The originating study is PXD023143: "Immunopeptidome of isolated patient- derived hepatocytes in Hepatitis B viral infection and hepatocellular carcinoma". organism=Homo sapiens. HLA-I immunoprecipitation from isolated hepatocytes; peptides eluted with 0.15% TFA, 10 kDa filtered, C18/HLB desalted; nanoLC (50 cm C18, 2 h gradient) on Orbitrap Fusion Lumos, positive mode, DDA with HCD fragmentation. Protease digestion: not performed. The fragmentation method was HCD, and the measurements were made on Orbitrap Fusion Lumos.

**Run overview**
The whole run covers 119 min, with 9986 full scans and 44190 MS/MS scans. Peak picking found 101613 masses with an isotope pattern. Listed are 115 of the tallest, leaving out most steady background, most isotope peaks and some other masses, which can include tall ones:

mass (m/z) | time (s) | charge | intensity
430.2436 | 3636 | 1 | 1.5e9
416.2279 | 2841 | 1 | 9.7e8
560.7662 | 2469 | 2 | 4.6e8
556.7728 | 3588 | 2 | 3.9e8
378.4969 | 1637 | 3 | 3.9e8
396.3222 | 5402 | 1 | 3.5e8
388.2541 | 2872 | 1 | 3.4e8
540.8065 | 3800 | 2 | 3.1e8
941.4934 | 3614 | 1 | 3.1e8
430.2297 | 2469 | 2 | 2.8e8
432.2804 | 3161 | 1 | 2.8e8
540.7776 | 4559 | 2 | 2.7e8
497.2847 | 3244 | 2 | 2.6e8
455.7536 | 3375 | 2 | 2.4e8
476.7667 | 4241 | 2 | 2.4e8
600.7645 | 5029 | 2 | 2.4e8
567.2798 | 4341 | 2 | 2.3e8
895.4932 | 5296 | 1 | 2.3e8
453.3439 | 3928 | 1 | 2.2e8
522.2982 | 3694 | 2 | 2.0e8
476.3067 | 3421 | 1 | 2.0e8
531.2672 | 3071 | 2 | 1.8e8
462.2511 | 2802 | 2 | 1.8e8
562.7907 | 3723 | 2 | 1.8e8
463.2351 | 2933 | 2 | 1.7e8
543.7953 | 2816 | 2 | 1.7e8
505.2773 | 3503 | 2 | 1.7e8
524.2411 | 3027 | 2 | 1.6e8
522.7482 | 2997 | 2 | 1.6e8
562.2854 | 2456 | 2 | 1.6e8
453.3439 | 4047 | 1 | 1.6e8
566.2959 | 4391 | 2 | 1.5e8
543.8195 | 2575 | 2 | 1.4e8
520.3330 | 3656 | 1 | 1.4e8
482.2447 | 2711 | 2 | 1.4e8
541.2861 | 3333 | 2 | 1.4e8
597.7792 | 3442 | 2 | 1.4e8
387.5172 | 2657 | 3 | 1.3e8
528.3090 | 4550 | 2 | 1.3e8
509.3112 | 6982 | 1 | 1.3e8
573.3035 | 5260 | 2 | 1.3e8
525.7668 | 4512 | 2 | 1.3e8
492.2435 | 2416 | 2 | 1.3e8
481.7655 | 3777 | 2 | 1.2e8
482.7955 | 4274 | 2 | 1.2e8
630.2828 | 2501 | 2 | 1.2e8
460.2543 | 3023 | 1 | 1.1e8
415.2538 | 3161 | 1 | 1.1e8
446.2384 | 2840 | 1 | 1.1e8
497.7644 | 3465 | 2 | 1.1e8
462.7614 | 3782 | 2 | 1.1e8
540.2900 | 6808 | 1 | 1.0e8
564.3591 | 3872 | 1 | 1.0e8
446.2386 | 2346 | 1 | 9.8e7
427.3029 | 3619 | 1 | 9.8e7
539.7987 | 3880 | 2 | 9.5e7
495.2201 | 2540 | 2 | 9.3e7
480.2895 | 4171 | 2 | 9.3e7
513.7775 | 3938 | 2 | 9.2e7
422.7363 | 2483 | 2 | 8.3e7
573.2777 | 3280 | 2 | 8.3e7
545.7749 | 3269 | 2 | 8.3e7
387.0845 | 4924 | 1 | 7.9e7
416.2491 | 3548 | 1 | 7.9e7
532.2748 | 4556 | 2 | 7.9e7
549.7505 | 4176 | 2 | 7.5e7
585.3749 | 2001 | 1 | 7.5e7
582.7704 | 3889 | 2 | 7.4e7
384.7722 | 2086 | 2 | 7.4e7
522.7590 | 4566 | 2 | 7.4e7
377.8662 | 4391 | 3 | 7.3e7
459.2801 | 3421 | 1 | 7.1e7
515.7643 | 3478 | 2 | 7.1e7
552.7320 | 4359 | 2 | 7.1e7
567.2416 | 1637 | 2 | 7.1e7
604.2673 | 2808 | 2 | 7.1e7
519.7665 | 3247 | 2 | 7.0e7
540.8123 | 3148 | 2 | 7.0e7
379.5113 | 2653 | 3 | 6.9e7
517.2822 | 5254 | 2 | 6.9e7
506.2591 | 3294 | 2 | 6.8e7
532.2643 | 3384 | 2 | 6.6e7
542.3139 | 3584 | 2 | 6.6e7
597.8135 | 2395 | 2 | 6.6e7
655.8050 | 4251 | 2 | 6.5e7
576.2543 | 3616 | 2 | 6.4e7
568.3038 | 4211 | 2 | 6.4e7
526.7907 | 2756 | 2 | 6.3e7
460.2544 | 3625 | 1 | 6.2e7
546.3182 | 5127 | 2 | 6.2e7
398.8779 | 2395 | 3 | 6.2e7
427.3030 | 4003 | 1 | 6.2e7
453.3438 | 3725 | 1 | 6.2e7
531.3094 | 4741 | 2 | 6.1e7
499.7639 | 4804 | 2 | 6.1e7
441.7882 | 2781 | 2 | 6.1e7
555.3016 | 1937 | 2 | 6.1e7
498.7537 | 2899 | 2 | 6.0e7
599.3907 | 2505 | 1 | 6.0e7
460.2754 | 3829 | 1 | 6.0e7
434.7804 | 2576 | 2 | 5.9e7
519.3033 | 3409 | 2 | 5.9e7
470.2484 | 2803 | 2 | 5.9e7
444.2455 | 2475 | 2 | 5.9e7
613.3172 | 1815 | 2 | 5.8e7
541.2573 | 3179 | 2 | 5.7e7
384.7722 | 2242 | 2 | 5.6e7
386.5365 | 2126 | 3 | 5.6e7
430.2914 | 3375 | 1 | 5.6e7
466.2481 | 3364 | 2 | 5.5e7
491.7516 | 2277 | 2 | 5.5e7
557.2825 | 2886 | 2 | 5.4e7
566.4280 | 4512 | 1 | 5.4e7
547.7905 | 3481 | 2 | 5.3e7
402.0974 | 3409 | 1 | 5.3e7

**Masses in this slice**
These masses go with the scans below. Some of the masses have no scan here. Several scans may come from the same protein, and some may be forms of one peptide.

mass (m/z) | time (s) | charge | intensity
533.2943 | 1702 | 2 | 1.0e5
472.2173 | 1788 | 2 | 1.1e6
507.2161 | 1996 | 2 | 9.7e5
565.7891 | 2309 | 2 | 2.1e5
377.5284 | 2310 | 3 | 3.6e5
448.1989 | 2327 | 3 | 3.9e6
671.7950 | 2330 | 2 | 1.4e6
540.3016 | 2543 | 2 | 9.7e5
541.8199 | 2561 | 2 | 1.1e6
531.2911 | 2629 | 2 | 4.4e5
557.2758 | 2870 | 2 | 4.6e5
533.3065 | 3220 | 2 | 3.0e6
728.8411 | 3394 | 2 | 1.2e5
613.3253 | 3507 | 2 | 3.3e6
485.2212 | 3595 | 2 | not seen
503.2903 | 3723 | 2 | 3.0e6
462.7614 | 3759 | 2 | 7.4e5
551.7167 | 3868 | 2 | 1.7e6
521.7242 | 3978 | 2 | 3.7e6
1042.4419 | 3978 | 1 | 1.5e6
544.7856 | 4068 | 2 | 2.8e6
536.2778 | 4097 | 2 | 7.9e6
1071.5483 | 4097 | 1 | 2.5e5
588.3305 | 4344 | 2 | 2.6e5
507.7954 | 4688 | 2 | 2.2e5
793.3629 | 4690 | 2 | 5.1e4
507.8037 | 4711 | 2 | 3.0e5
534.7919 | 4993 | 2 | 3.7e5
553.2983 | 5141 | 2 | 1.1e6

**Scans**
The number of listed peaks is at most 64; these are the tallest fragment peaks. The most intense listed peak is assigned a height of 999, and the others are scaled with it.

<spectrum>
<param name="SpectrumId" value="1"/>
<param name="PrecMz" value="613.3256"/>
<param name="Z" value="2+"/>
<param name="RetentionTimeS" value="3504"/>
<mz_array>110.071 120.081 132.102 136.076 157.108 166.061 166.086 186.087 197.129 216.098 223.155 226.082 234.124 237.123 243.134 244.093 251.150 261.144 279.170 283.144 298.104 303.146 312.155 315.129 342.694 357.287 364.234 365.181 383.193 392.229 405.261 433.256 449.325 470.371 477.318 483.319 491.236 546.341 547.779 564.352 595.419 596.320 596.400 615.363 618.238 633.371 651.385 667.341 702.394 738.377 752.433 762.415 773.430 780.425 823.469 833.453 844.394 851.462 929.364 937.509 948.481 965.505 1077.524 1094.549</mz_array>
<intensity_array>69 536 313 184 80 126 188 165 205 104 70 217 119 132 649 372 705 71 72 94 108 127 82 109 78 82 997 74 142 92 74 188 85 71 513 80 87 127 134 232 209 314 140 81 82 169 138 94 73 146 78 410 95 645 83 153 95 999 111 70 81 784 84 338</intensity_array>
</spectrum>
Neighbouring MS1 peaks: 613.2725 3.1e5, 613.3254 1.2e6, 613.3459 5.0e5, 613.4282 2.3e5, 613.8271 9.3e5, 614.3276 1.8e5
Candidate peptides:
- IHLISSEANEI	99%
Source protein: Protein Dr1 (DR1, Q01658)
Annotated peaks: y1 at 132.10, y2 at 261.14, b2 at 251.15, b3 at 364.23, b4 at 477.32, b5 at 564.35, b6 at 651.39, b7 at 780.43, b8 at 851.46, b9 at 965.51, b10 at 1094.55, b10 2+ at 547.78, y2-H2O at 243.13, b5-H2O at 546.34, b6-H2O at 633.37, b7-H2O at 762.42, b8-H2O at 833.45, b9-NH3 at 948.48, b10-NH3 at 1077.52, a2 at 223.16, a4 at 449.33, a7 at 752.43, a8 at 823.47, a9 at 937.51, int AN at 186.09, int NE-CO at 216.10, int NE-H2O at 226.08, int NE at 244.09, int EAN at 315.13, immonium H at 110.07

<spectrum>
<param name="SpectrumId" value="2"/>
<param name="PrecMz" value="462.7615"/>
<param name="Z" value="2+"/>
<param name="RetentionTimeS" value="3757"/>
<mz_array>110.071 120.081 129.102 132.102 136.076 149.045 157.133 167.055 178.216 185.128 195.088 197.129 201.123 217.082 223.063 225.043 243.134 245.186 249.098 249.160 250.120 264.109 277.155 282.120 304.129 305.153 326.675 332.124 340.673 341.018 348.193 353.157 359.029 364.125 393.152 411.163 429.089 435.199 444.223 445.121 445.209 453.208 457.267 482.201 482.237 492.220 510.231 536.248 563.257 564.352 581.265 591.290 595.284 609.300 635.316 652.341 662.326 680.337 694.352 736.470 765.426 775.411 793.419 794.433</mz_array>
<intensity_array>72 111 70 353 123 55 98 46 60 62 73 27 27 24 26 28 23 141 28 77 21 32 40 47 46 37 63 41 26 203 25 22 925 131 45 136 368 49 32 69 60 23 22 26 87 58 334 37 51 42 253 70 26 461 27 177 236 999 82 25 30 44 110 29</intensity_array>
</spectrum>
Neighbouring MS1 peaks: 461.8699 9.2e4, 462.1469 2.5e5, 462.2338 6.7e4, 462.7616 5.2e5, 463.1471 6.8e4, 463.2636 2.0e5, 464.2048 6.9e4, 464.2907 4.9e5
Candidate peptides:
- GHSEVVAIL	99%
Source protein: E3 ubiquitin-protein ligase HECTD1 (HECTD1, Q9ULT8)
Annotated peaks: y1 at 132.10, y2 at 245.19, b2 at 195.09, b3 at 282.12, b4 at 411.16, b5 at 510.23, b6 at 609.30, b6 2+ at 305.15, b7 at 680.34, b7 2+ at 340.67, b8 at 793.42, b3-H2O at 264.11, b4-H2O at 393.15, b5-H2O at 492.22, b6-H2O at 591.29, b7-H2O at 662.33, b8-H2O at 775.41, a5 at 482.24, a7 at 652.34, a8 at 765.43, int AI-CO at 157.13, int AI at 185.13, int SE at 217.08, int HSEV at 453.21, immonium H at 110.07

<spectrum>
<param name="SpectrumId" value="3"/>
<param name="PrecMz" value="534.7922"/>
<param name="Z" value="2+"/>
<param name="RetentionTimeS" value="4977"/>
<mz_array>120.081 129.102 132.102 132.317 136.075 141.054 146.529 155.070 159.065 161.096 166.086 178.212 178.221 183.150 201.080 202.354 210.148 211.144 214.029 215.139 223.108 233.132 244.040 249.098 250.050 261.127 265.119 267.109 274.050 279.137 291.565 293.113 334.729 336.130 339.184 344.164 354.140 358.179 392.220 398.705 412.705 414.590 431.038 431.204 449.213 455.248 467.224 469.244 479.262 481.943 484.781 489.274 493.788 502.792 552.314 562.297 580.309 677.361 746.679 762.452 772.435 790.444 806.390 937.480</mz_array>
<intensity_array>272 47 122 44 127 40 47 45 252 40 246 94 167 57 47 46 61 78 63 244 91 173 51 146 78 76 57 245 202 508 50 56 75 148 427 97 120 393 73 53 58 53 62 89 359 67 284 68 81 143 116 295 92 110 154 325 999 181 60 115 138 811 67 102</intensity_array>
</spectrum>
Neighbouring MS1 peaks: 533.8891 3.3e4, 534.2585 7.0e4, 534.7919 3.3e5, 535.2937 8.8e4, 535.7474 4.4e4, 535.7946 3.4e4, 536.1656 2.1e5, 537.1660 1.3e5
Candidate peptides:
- EHSLLPLM[+15.9949]L	99%
Source protein: Centrosomal protein of 95 kDa (CEP95, Q96GE4)
Annotated peaks: y1 at 132.10, y2 at 279.14, y3 at 392.22, y4 at 489.27, b2 at 267.11, b3 at 354.14, b4 at 467.22, b5 at 580.31, b6 at 677.36, b6 2+ at 339.18, b7 at 790.44, b8 at 937.48, b8 2+ at 469.24, y2-CH4SO at 215.14, y2-H2O at 261.13, b2-H2O at 249.10, b3-H2O at 336.13, b4-H2O at 449.21, b5-H2O at 562.30, b7-H2O at 772.44, a5 at 552.31, a7 at 762.45, precursor-CH4SO 2+ at 502.79, int LP-CO at 183.15, int LP at 211.14, int PLM[+15.9949] at 358.18

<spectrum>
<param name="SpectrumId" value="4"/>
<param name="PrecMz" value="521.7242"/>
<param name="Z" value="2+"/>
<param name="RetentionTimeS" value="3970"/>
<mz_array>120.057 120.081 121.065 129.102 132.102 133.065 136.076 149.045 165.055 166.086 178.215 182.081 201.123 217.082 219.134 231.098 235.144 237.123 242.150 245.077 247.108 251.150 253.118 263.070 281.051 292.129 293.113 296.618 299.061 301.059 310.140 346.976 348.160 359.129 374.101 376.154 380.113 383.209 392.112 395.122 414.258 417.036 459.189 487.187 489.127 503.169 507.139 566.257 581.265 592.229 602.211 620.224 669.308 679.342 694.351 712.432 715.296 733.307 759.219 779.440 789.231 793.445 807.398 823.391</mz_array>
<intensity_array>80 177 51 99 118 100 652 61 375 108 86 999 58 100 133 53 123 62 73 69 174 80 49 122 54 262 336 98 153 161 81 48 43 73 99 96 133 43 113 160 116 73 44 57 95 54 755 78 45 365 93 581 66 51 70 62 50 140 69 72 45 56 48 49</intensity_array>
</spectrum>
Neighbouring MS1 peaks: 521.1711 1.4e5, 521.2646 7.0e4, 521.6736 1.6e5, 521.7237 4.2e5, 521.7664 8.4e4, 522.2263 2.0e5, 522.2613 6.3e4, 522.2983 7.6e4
Candidate peptides:
- DEM[+15.9949]DILQY	99%
Source protein: HCLS1-binding protein 3 (HS1BP3, Q53T59)
Annotated peaks: y1 at 182.08, y2 at 310.14, b2 at 245.08, b3 at 392.11, b4 at 507.14, b5 at 620.22, b6 at 733.31, y2-H2O at 292.13, y2-NH3 at 293.11, b3-H2O at 374.10, b4-H2O at 489.13, b5-H2O at 602.21, b6-CH4SO at 669.31, b6-H2O at 715.30, a2 at 217.08, a5 at 592.23, int LQ at 242.15, int M[+15.9949]D at 263.07, int M[+15.9949]DI at 376.15, immonium Y at 136.08

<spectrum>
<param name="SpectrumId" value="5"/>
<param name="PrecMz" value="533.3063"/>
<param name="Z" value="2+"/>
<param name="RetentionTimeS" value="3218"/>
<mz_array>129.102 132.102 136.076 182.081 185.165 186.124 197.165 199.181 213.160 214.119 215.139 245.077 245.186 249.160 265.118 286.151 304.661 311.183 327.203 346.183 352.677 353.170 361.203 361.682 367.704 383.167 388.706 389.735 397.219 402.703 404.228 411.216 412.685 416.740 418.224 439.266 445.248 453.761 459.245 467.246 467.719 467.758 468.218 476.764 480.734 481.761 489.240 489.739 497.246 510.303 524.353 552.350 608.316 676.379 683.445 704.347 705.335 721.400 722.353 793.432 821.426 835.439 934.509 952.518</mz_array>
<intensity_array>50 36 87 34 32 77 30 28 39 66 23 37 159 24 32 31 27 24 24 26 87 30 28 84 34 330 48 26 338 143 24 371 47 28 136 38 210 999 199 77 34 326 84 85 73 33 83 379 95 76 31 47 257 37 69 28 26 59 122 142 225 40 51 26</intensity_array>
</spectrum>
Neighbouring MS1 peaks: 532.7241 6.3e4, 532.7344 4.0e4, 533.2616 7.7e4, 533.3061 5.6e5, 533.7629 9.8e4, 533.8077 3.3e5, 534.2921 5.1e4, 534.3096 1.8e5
Candidate peptides:
- [-17.0265]-QRDPKNVLI	98%
Source protein: GPI-anchor transamidase (PIGK, Q92643)
Annotated peaks: y1 at 132.10, y2 at 245.19, y6 at 683.45, b3 at 383.17, b5 at 608.32, b5 2+ at 304.66, b6 at 722.35, b6 2+ at 361.68, b7 at 821.43, b7 2+ at 411.22, b8 at 934.51, b8 2+ at 467.76, b6-H2O at 704.35, b6-NH3 at 705.34, b6-H2O 2+ at 352.68, b6-NH3 2+ at 353.17, b7-NH3 2+ at 402.70, b8-NH3 2+ at 459.25, a7 at 793.43, int NVL at 327.20, int PKNV at 439.27, int PKNVL at 552.35

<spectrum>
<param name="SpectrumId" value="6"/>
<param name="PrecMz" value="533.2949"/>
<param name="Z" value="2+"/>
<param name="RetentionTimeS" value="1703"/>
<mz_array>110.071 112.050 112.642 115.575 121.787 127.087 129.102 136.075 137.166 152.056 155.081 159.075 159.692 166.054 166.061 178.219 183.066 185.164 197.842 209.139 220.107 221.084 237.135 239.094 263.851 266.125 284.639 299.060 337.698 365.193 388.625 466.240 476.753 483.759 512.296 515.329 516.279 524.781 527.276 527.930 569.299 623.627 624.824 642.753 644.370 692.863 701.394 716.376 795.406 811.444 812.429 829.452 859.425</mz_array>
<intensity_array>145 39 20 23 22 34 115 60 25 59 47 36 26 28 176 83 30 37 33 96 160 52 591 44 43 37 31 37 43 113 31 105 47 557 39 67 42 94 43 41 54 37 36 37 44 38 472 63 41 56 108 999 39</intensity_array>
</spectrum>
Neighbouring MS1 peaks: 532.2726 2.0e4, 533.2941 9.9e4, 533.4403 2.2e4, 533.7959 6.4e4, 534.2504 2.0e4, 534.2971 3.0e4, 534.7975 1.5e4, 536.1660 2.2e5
Candidate peptides:
- VHQGEVQRL	99%
Source protein: FYVE and coiled-coil domain-containing protein 1 (FYCO1, Q9BQS8)
Annotated peaks: y4 at 515.33, y5 at 644.37, y6 at 701.39, y7 at 829.45, y8 2+ at 483.76, b2 at 237.14, b3 at 365.19, y7-H2O at 811.44, y7-NH3 at 812.43, a2 at 209.14, precursor-NH3 2+ at 524.78, int HQ at 266.13, immonium H at 110.07

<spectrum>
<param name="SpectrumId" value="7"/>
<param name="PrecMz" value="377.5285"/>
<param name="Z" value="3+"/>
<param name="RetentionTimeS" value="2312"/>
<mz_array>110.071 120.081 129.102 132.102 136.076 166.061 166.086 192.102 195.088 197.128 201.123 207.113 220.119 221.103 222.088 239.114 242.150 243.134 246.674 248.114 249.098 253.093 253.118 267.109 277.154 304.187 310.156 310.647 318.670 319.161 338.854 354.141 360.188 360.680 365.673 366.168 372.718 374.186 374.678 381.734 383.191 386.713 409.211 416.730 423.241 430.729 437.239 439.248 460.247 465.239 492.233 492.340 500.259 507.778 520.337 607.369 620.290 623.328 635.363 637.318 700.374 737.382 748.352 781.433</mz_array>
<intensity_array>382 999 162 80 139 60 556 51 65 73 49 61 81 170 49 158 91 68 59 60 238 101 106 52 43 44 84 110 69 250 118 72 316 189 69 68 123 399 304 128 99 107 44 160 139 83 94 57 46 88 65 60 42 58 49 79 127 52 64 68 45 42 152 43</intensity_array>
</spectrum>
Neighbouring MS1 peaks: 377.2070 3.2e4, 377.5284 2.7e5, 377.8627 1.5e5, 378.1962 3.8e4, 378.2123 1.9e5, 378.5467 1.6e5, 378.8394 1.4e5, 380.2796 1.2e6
Candidate peptides:
- QHSRQQLSF	99%
Source protein: Nonsense-mediated mRNA decay factor SMG8 (SMG8, Q8ND04)
Annotated peaks: y1 at 166.09, y2 at 253.12, b5 at 637.32, b5 2+ at 319.16, b6 2+ at 383.19, b2-H2O at 248.11, b2-NH3 at 249.10, b4-NH3 at 492.23, b5-NH3 at 620.29, b5-H2O 2+ at 310.16, b5-NH3 2+ at 310.65, b6-NH3 at 748.35, b6-H2O 2+ at 374.19, b6-NH3 2+ at 374.68, b7-H2O 2+ at 430.73, int LS at 201.12, int QL at 242.15, int SRQQ at 500.26, immonium H at 110.07, immonium F at 120.08

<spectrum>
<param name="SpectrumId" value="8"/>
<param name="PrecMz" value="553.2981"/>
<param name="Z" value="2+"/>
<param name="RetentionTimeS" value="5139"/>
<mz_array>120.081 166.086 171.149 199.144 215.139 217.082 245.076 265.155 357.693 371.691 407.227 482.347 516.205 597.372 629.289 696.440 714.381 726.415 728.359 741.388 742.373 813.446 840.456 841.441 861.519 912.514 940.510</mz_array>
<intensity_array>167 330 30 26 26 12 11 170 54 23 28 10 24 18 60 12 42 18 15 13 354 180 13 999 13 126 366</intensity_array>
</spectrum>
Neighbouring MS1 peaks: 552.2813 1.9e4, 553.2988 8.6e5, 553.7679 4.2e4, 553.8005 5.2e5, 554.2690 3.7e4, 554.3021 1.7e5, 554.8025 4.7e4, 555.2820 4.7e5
Candidate peptides:
- DEDRLLVVF	99%
Source protein: Ubiquitin carboxyl-terminal hydrolase 34 (USP34, Q70CQ2)
Annotated peaks: y1 at 166.09, y2 at 265.16, y7 at 861.52, b2 at 245.08, b4 at 516.21, b5 at 629.29, b6 at 742.37, b6 2+ at 371.69, b7 at 841.44, b8 at 940.51, a2 at 217.08, a6 at 714.38, a7 at 813.45, a8 at 912.51, int VV-CO at 171.15, int VV at 199.14, int RLLV at 482.35, immonium F at 120.08

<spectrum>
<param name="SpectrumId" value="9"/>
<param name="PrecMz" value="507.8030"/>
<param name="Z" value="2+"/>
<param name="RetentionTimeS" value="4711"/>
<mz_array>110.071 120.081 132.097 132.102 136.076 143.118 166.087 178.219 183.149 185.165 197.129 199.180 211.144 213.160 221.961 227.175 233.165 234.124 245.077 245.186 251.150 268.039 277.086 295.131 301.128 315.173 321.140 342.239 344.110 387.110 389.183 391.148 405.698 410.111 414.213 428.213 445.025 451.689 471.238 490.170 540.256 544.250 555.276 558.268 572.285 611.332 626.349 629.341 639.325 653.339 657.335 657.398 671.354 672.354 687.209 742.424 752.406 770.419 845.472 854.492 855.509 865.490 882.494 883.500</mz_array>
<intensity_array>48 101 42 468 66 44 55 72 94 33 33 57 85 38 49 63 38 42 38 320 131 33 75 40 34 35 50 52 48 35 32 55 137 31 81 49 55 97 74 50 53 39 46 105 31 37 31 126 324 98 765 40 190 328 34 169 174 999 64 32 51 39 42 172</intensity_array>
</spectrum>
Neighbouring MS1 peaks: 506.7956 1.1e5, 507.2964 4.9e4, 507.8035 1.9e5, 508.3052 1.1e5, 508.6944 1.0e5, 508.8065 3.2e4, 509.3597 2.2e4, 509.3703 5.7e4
Candidate peptides:
- LHYGSVLLI	99%
Source protein: Zinc finger protein 638 (ZNF638, Q14966)
Annotated peaks: y1 at 132.10, y2 at 245.19, b2 at 251.15, b3 at 414.21, b4 at 471.24, b5 at 558.27, b6 at 657.34, b7 at 770.42, b8 at 883.50, y2-H2O at 227.18, b5-H2O at 540.26, b6-H2O at 639.33, b7-H2O at 752.41, b8-H2O at 865.49, a6 at 629.34, a7 at 742.42, a8 at 855.51, int VL-CO at 185.17, int VL at 213.16, int HY at 301.13, immonium H at 110.07, immonium Y at 136.08

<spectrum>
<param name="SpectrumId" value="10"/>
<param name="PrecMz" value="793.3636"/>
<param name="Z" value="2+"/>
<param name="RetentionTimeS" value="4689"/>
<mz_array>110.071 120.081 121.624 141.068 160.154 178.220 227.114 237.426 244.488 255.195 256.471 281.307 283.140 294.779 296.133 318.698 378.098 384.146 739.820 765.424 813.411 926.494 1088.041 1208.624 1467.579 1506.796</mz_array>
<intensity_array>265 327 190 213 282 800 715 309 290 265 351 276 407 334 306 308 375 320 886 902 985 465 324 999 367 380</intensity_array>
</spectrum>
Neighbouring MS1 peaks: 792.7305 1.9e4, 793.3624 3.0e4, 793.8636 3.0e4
Candidate peptides:
- DDM[+15.9949]PNALSALSDLHA	90%
Source protein: Hemoglobin subunit alpha (HBA1, P69905) (or a close relative)
Annotated peaks: y2 at 227.11, y8 at 813.41, y9 at 926.49, y12 at 1208.62, b3 at 378.10, int PNA at 283.14, immonium H at 110.07

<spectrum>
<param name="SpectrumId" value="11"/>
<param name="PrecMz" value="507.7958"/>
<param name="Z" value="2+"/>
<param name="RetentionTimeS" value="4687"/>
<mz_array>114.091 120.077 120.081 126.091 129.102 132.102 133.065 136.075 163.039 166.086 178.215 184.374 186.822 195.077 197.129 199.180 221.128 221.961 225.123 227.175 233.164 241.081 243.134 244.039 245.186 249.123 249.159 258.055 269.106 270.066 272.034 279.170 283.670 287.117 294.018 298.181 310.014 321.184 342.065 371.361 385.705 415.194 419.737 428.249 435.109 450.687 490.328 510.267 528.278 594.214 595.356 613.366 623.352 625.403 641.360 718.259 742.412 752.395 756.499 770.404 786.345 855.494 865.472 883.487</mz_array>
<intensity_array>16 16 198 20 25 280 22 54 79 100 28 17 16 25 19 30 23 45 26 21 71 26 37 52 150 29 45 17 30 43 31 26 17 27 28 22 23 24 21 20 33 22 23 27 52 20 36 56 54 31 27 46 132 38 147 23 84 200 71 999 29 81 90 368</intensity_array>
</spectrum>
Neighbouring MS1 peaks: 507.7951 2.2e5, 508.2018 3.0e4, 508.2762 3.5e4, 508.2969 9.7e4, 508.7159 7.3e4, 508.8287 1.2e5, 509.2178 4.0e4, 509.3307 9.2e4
Candidate peptides:
- EERLIELL	99%
Source protein: FYVE and coiled-coil domain-containing protein 1 (FYCO1, Q9BQS8)
Annotated peaks: y1 at 132.10, y2 at 245.19, y6 at 756.50, b3 at 415.19, b4 at 528.28, b5 at 641.36, b5 2+ at 321.18, b6 at 770.40, b6 2+ at 385.71, b7 at 883.49, y1-H2O at 114.09, y2-H2O at 227.18, b2-H2O at 241.08, b4-H2O at 510.27, b5-H2O at 623.35, b6-H2O at 752.40, b7-H2O at 865.47, a5 at 613.37, a6 at 742.41, a7 at 855.49, int IE-H2O at 225.12, int IE at 243.13

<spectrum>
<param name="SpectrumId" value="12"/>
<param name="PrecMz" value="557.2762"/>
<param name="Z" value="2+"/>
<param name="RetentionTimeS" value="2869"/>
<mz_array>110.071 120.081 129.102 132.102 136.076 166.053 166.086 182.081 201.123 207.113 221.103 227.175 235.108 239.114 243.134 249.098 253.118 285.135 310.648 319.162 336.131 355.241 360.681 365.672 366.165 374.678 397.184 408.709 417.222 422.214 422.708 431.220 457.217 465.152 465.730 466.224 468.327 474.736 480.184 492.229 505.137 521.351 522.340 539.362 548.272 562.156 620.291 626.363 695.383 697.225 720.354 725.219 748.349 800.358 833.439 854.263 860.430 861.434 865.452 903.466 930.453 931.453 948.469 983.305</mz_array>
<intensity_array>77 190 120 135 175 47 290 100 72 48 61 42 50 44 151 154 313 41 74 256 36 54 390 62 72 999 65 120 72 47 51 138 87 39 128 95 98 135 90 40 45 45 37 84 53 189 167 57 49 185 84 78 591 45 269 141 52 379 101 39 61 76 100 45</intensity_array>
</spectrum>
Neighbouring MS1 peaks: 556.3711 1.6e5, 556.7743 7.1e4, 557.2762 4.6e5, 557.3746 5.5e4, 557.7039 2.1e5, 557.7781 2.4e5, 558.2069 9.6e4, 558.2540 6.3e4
Against scan 7, the neutral mass is about 17.03 Da lighter. Shared peaks include that scan's y1 and y2. Moved by the same mass, divided by the ion's charge: scan 7's b5 to 620.29, b5 2+ to 310.65, b6 2+ to 374.68.
Candidate peptides:
- [-17.0265]-QHSRQQLSF	99%
Source protein: Nonsense-mediated mRNA decay factor SMG8 (SMG8, Q8ND04)
Annotated peaks: y1 at 166.09, y2 at 253.12, y7 at 865.45, b2 at 249.10, b3 at 336.13, b4 at 492.23, b5 at 620.29, b5 2+ at 310.65, b6 at 748.35, b6 2+ at 374.68, b7 at 861.43, b7 2+ at 431.22, b8 at 948.47, b8 2+ at 474.74, y2-H2O at 235.11, b6-H2O 2+ at 365.67, b6-NH3 2+ at 366.17, b7-H2O 2+ at 422.21, b7-NH3 2+ at 422.71, b8-H2O at 930.45, b8-H2O 2+ at 465.73, b8-NH3 2+ at 466.22, a2 at 221.10, a6 at 720.35, a7 at 833.44, precursor-H2O 2+ at 548.27, int LS at 201.12, immonium H at 110.07, immonium F at 120.08

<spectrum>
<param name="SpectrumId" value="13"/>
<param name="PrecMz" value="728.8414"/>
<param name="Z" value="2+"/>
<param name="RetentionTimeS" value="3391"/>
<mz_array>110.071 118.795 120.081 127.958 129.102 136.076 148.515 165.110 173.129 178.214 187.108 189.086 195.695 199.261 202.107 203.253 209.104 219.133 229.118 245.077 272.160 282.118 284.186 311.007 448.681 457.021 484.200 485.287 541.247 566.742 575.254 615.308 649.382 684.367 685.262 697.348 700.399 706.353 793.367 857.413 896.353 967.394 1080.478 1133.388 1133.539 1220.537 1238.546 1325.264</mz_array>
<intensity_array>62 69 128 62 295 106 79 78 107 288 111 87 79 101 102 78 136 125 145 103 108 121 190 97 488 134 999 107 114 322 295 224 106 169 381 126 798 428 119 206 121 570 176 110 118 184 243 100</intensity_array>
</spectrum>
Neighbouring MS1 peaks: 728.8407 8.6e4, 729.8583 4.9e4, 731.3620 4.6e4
Candidate peptides:
- AHVDDM[+15.9949]PNALSALS	90%
Source protein: Hemoglobin subunit alpha (HBA1, P69905) (or a close relative)
Annotated peaks: y2 at 219.13, b2 at 209.10, b6 at 685.26, b8 at 896.35, b8 2+ at 448.68, b9 at 967.39, b9 2+ at 484.20, b10 at 1080.48, b12 at 1238.55, y3-H2O at 272.16, b11-H2O 2+ at 575.25, b12-H2O at 1220.54, immonium H at 110.07

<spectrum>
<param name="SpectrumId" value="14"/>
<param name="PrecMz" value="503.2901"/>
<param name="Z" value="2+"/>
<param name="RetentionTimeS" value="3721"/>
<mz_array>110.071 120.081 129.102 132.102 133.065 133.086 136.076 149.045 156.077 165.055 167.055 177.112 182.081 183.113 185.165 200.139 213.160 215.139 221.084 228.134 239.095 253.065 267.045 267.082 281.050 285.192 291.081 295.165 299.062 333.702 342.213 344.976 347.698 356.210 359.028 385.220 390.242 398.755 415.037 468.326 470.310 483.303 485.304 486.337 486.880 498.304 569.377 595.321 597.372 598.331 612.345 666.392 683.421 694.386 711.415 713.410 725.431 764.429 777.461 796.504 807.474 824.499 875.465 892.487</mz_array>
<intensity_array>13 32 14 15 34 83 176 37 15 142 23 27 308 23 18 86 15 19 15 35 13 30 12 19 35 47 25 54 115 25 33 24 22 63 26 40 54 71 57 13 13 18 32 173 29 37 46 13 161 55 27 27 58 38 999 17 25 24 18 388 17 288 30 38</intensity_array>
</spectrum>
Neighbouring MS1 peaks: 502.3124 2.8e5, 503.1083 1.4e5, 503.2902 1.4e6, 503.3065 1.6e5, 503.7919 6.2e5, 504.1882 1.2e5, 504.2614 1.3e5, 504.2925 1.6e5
Candidate peptides:
- IDRLVNIY	95%
Source protein: 5'-3' exoribonuclease 2 (XRN2, Q9H0D6)
Annotated peaks: y1 at 182.08, y2 at 295.17, y6 at 777.46, y7 at 892.49, b3 at 385.22, b4 at 498.30, b5 at 597.37, b6 at 711.42, b6 2+ at 356.21, b7 at 824.50, y7-NH3 at 875.47, b6-NH3 at 694.39, b6-NH3 2+ at 347.70, b7-NH3 at 807.47, a4 at 470.31, a5 at 569.38, a6 at 683.42, a7 at 796.50, int LV-CO at 185.17, int NI-CO at 200.14, int LV at 213.16, int NI at 228.13, int RLVN at 483.30, immonium Y at 136.08

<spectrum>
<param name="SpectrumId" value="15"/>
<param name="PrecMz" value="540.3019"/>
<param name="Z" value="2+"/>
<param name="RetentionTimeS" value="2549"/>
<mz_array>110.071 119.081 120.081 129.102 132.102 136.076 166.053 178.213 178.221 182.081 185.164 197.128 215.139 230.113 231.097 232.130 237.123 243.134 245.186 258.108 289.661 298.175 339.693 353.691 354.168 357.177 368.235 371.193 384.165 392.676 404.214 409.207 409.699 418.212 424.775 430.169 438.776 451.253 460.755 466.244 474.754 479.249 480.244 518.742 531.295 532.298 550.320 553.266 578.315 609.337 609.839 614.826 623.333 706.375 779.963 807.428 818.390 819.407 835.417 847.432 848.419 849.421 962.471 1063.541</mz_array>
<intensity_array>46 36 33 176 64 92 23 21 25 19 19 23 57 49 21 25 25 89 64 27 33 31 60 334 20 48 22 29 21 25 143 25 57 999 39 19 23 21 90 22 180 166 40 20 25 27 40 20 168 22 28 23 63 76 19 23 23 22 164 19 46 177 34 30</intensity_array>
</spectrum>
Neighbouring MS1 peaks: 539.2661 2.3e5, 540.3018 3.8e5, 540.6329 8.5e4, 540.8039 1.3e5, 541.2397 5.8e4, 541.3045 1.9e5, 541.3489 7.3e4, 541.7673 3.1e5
Candidate peptides:
- NRAHVQELL	99%
Source protein: FYVE and coiled-coil domain-containing protein 1 (FYCO1, Q9BQS8)
Annotated peaks: y1 at 132.10, y2 at 245.19, b4 at 479.25, b5 at 578.32, b5 2+ at 289.66, b6 at 706.38, b6 2+ at 353.69, b7 at 835.42, b7 2+ at 418.21, b8 2+ at 474.75, b7-NH3 at 818.39, b7-H2O 2+ at 409.21, b7-NH3 2+ at 409.70, b8-NH3 2+ at 466.24, a4 at 451.25, a5 at 550.32, precursor-H2O 2+ at 531.30, int EL-CO at 215.14, int QE-CO at 230.11, int EL at 243.13, int QE at 258.11, int VQE at 357.18, int QEL at 371.19, immonium H at 110.07

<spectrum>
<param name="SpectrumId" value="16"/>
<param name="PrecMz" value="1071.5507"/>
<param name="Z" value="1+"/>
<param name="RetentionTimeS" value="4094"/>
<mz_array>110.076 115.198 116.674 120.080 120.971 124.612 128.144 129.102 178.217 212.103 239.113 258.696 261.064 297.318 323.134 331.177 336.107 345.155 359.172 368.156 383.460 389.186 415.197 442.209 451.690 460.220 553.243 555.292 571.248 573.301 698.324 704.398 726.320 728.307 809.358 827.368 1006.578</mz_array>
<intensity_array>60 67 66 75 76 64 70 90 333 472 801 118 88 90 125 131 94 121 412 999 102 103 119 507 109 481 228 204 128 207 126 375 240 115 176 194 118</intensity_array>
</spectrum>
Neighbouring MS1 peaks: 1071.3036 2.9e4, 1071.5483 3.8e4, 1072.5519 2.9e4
Candidate peptides:
- THEPNFTII	98%
Source protein: 5'-3' exoribonuclease 2 (XRN2, Q9H0D6)
Annotated peaks: y6 at 704.40, b2 at 239.11, b3 at 368.16, b6 at 726.32, b7 at 827.37, b7-H2O at 809.36, a6 at 698.32, int PNF at 359.17, int PNFT at 460.22, int PNFTI at 573.30, immonium F at 120.08

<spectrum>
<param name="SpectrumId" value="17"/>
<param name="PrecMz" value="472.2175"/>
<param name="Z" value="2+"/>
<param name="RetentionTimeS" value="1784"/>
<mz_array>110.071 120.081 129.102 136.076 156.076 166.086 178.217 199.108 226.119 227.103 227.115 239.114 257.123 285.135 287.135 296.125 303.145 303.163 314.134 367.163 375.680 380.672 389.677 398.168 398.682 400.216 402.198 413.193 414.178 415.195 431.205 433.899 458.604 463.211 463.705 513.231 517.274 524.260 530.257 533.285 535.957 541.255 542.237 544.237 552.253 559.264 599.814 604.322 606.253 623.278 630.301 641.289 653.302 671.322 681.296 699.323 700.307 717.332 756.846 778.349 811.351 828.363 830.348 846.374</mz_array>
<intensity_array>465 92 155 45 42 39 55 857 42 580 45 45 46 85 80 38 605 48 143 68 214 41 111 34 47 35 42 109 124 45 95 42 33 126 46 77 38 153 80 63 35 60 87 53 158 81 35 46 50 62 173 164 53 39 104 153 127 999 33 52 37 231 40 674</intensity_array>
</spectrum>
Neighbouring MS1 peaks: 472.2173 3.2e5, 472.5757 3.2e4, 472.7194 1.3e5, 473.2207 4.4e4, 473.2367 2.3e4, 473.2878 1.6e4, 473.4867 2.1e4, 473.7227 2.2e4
Candidate peptides:
- PESAQQHF	99%
Source protein: E3 SUMO-protein ligase ZNF451 (ZNF451, Q9Y4E5)
Annotated peaks: y1 at 166.09, y2 at 303.15, y3 at 431.21, y4 at 559.26, y5 at 630.30, y6 at 717.33, y7 at 846.37, b2 at 227.10, b3 at 314.13, b5 at 513.23, b6 at 641.29, b7 at 778.35, b7 2+ at 389.68, y2-H2O at 285.14, y3-H2O at 413.19, y3-NH3 at 414.18, y4-H2O at 541.26, y4-NH3 at 542.24, y6-H2O at 699.32, y6-NH3 at 700.31, y7-H2O at 828.36, b3-H2O at 296.13, b4-H2O at 367.16, b6-H2O at 623.28, b7-H2O 2+ at 380.67, a2 at 199.11, precursor-H2O 2+ at 463.21, precursor-NH3 2+ at 463.71, int QQ at 257.12, int SAQ at 287.14, int SAQQ at 415.20, immonium H at 110.07, immonium F at 120.08

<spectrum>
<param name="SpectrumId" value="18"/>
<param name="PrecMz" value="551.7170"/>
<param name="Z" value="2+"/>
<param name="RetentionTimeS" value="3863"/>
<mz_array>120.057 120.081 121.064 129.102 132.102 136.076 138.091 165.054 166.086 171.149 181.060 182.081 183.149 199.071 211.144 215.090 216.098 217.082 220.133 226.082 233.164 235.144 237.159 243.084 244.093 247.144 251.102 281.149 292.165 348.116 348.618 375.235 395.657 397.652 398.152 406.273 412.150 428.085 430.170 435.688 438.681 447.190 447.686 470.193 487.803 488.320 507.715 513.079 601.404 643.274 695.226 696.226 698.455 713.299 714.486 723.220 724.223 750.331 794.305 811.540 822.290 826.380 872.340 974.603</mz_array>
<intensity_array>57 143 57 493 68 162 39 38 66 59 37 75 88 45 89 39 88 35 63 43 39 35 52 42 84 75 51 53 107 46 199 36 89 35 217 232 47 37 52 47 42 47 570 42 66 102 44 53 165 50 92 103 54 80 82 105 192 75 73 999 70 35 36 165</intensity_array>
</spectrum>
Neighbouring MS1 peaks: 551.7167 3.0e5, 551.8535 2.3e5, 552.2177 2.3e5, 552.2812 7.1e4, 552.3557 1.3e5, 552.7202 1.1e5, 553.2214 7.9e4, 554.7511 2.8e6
Candidate peptides: unassigned
Part of the spectrum fits: KYPLLISRI, charge 2, m/z 551.85; its peaks: y1 at 132.10, b2 at 292.17, y3 at 375.24, y4 at 488.32, y5 at 601.40, y6 at 714.49, y7 at 811.54, y8 at 974.60

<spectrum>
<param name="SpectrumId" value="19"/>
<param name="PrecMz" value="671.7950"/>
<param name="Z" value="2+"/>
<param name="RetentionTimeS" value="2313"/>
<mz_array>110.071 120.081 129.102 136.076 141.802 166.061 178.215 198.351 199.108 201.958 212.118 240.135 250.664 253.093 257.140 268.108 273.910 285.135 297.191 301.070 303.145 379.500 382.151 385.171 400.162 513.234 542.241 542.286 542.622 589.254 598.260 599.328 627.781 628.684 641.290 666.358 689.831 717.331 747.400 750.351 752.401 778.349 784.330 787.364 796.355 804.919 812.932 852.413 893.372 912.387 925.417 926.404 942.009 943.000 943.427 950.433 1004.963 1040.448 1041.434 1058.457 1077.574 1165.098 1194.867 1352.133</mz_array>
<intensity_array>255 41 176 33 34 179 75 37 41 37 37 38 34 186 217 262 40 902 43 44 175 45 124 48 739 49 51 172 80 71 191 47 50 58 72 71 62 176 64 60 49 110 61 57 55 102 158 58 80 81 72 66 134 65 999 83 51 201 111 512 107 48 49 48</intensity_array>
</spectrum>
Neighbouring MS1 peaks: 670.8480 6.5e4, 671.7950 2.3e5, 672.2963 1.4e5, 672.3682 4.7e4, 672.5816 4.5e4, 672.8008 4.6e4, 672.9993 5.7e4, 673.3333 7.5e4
Compared with scan 17, the neutral mass is about 399.15 Da heavier. The peaks in common include that scan's y2 and y6. Shifted by that mass, divided by the ion's charge: that scan's b5 to 912.39 (b8 here), b6 to 1040.45 (b9 here), b7 2+ to 589.25 (b10 2+ here).
Candidate peptides:
- FHDPESAQQHF	99%
Source protein: E3 SUMO-protein ligase ZNF451 (ZNF451, Q9Y4E5)
Annotated peaks: y2 at 303.15, y6 at 717.33, y8 at 943.43, y9 at 1058.46, y10 2+ at 598.26, b2 at 285.14, b3 at 400.16, b7 at 784.33, b8 at 912.39, b9 at 1040.45, b10 2+ at 589.25, y4-NH3 at 542.24, y8-H2O at 925.42, y8-NH3 at 926.40, y9-NH3 at 1041.43, b3-H2O at 382.15, a2 at 257.14, int HD at 253.09, int PESA at 385.17, int PESAQ at 513.23, int PESAQQ at 641.29, immonium H at 110.07, immonium F at 120.08

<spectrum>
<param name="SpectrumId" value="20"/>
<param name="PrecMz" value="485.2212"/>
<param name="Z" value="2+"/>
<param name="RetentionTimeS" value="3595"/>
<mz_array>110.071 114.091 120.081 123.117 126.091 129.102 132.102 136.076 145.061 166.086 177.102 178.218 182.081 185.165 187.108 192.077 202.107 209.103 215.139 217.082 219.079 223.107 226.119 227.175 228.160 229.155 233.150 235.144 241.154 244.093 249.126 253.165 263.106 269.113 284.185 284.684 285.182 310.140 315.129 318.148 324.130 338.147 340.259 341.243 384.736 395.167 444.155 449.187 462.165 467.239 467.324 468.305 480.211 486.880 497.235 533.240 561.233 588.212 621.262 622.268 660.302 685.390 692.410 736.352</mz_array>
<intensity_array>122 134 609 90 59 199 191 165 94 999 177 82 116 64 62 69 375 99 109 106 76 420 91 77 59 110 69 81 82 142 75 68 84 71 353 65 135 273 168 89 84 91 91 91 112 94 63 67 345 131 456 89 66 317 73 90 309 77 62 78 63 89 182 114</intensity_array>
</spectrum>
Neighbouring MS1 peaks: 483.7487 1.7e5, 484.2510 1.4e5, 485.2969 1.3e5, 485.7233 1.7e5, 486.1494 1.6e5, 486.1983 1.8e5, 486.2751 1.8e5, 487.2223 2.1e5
Candidate peptides:
- NEAM[+15.9949]VVSGF	99%
Source protein: Flotillin-1 (FLOT1, O75955)
Annotated peaks: y1 at 166.09, y2 at 223.11, y3 at 310.14, b2 at 244.09, b3 at 315.13, b4 at 462.17, b5 at 561.23, b6 at 660.30, b4-H2O at 444.16, b5-CH4SO at 497.24, a5 at 533.24, int AM[+15.9949]V at 318.15, immonium F at 120.08

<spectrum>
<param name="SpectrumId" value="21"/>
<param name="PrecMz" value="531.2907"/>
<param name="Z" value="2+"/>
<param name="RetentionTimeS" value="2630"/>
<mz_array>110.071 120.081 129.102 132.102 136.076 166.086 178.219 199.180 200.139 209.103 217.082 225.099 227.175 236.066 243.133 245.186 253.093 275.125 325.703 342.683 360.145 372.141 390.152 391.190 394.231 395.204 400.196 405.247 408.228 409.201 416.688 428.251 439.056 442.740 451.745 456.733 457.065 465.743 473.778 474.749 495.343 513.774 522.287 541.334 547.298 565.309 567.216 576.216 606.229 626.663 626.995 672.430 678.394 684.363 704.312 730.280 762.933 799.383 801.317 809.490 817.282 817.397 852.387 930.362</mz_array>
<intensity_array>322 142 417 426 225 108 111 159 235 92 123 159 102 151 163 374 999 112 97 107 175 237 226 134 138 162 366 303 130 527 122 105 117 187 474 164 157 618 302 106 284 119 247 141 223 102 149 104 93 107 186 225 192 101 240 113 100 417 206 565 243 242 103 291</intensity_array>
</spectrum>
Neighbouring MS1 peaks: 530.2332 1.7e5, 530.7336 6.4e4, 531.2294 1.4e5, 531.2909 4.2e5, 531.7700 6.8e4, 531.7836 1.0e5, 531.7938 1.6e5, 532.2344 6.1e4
Candidate peptides:
- DHHGEKLLL	99%
Source protein: E3 ubiquitin-protein ligase TRIM34 (TRIM34, Q9BYJ4)
Annotated peaks: y1 at 132.10, y2 at 245.19, y6 at 672.43, y7 at 809.49, y7 2+ at 405.25, y8 2+ at 473.78, b2 at 253.09, b3 at 390.15, b5 at 576.22, b6 at 704.31, b7 at 817.40, b7 2+ at 409.20, b8 2+ at 465.74, y2-H2O at 227.18, b3-H2O at 372.14, b7-H2O at 799.38, b7-H2O 2+ at 400.20, b8-H2O 2+ at 456.73, a2 at 225.10, precursor-H2O 2+ at 522.29, int HH at 275.13, int GEKL at 428.25, immonium H at 110.07
Likely interfering peptide: EHANDYAEI, charge 2, m/z 531.23; its peaks: b5 at 567.22, b6 at 730.28, b7 at 801.32, b8 at 930.36

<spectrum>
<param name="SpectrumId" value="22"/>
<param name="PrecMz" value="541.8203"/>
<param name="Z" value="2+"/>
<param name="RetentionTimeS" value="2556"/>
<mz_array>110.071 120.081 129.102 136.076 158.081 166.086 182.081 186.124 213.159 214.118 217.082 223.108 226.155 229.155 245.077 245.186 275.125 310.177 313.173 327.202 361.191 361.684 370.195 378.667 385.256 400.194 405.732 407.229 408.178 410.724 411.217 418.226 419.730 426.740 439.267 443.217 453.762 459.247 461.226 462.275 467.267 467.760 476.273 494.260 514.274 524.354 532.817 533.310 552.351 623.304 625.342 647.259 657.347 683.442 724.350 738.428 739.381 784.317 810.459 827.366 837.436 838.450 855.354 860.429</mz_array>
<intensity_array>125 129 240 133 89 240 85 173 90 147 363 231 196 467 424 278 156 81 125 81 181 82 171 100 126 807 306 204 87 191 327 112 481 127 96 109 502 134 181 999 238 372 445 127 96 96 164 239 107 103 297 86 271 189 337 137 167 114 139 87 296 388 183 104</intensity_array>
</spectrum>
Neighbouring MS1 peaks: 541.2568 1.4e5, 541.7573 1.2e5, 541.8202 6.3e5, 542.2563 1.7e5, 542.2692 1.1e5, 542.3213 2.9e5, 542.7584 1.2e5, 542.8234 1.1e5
Relative to scan 5, the neutral mass is about 17.03 Da heavier. Shared peaks include scan 5's y2 and y6. Moved by the same mass, divided by the ion's charge: that scan's b3 to 400.19, b5 to 625.34, b5 2+ to 313.17, b6 to 739.38, b6 2+ to 370.20.
Candidate peptides:
- QRDPKNVLI	98%
Source protein: GPI-anchor transamidase (PIGK, Q92643)
Annotated peaks: y2 at 245.19, y6 at 683.44, b3 at 400.19, b5 at 625.34, b5 2+ at 313.17, b6 at 739.38, b6 2+ at 370.20, b7 at 838.45, b7 2+ at 419.73, b8 2+ at 476.27, b6-H2O 2+ at 361.19, b6-NH3 2+ at 361.68, b7-H2O 2+ at 410.72, b7-NH3 2+ at 411.22, b8-H2O 2+ at 467.27, b8-NH3 2+ at 467.76, a7 at 810.46, precursor-H2O 2+ at 532.82, precursor-NH3 2+ at 533.31, int NVL at 327.20, int PKNV at 439.27, int PKNVL at 552.35

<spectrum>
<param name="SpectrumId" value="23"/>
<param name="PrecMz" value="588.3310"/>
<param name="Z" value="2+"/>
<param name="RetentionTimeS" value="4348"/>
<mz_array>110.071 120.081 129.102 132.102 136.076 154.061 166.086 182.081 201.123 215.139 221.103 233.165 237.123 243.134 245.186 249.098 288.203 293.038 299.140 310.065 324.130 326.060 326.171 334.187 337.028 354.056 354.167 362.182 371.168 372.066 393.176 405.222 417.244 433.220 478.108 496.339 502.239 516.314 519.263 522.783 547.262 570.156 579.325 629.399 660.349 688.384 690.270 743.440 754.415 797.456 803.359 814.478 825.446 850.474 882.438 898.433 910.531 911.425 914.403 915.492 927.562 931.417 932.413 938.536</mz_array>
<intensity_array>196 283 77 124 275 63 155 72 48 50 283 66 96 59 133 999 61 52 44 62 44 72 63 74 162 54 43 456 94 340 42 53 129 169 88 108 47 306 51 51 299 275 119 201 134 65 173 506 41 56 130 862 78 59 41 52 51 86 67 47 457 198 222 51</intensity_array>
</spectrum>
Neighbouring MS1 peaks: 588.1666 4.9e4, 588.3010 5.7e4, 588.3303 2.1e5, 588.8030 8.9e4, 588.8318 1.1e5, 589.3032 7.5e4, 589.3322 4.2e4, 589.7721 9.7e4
Candidate peptides:
- [-17.0265]-QHLANIVERL	99%
Source protein: E3 ubiquitin-protein ligase TRIM34 (TRIM34, Q9BYJ4)
Annotated peaks: y1 at 132.10, y2 at 288.20, y3 at 417.24, y4 at 516.31, y5 at 629.40, y6 at 743.44, y7 at 814.48, y8 at 927.56, b2 at 249.10, b3 at 362.18, b4 at 433.22, b5 at 547.26, b6 at 660.35, b9 2+ at 522.78, y7-NH3 at 797.46, y8-NH3 at 910.53, a2 at 221.10, a3 at 334.19, a4 at 405.22, precursor-H2O 2+ at 579.33, immonium H at 110.07

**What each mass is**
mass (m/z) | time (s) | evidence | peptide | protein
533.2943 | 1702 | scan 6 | VHQGEVQRL | FYCO1
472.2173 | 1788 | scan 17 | PESAQQHF | ZNF451
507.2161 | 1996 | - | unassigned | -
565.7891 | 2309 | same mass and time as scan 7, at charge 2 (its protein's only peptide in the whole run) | QHSRQQLSF | SMG8 (rests on one peptide)
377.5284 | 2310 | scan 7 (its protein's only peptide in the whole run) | QHSRQQLSF | SMG8 (rests on one peptide)
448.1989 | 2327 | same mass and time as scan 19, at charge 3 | FHDPESAQQHF | ZNF451
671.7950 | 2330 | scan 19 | FHDPESAQQHF | ZNF451
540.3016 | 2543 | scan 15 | NRAHVQELL | FYCO1
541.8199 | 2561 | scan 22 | QRDPKNVLI | PIGK
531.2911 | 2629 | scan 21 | DHHGEKLLL | TRIM34
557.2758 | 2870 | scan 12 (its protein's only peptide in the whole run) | [-17.0265]-QHSRQQLSF | SMG8 (rests on one peptide)
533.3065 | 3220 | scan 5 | [-17.0265]-QRDPKNVLI | PIGK
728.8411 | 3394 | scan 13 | AHVDDM[+15.9949]PNALSALS | HBA1 (or a close relative)
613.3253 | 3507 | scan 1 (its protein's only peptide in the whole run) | IHLISSEANEI | DR1 (rests on one peptide)
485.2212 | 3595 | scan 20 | NEAM[+15.9949]VVSGF | FLOT1
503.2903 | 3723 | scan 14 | IDRLVNIY | XRN2
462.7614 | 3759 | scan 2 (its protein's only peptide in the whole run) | GHSEVVAIL | HECTD1 (rests on one peptide)
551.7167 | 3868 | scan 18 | unassigned | -
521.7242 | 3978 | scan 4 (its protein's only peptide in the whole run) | DEM[+15.9949]DILQY | HS1BP3 (rests on one peptide)
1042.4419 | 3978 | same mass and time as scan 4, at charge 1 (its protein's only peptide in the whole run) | DEM[+15.9949]DILQY | HS1BP3 (rests on one peptide)
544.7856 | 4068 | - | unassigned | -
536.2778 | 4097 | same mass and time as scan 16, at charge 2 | THEPNFTII | XRN2
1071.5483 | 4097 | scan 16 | THEPNFTII | XRN2
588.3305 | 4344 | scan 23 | [-17.0265]-QHLANIVERL | TRIM34
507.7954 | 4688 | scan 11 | EERLIELL | FYCO1
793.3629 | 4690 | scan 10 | DDM[+15.9949]PNALSALSDLHA | HBA1 (or a close relative)
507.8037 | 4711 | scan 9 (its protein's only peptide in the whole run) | LHYGSVLLI | ZNF638 (rests on one peptide)
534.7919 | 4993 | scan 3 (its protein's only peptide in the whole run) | EHSLLPLM[+15.9949]L | CEP95 (rests on one peptide)
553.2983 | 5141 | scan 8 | DEDRLLVVF | USP34

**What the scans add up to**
- Scans 6, 11 and 15: 3 peptides of FYVE and coiled-coil domain-containing protein 1 (FYCO1, Q9BQS8). These scans cover residues 780-788, 838-846 and 1138-1145 of its 1478 residues.
- Scans 10 and 13: 2 peptides of Hemoglobin subunit alpha (HBA1, P69905). These scans cover residues 72-89 of its 142 residues.
- Scans 14 and 16: 2 peptides of 5'-3' exoribonuclease 2 (XRN2, Q9H0D6). These scans cover residues 243-251 and 360-367 of its 950 residues.
- Scans 17 and 19: 2 peptides of E3 SUMO-protein ligase ZNF451 (ZNF451, Q9Y4E5). These scans cover residues 798-808 of its 1061 residues.
- Scans 21 and 23: 2 peptides of E3 ubiquitin-protein ligase TRIM34 (TRIM34, Q9BYJ4). These scans cover residues 72-81 and 98-106 of its 488 residues.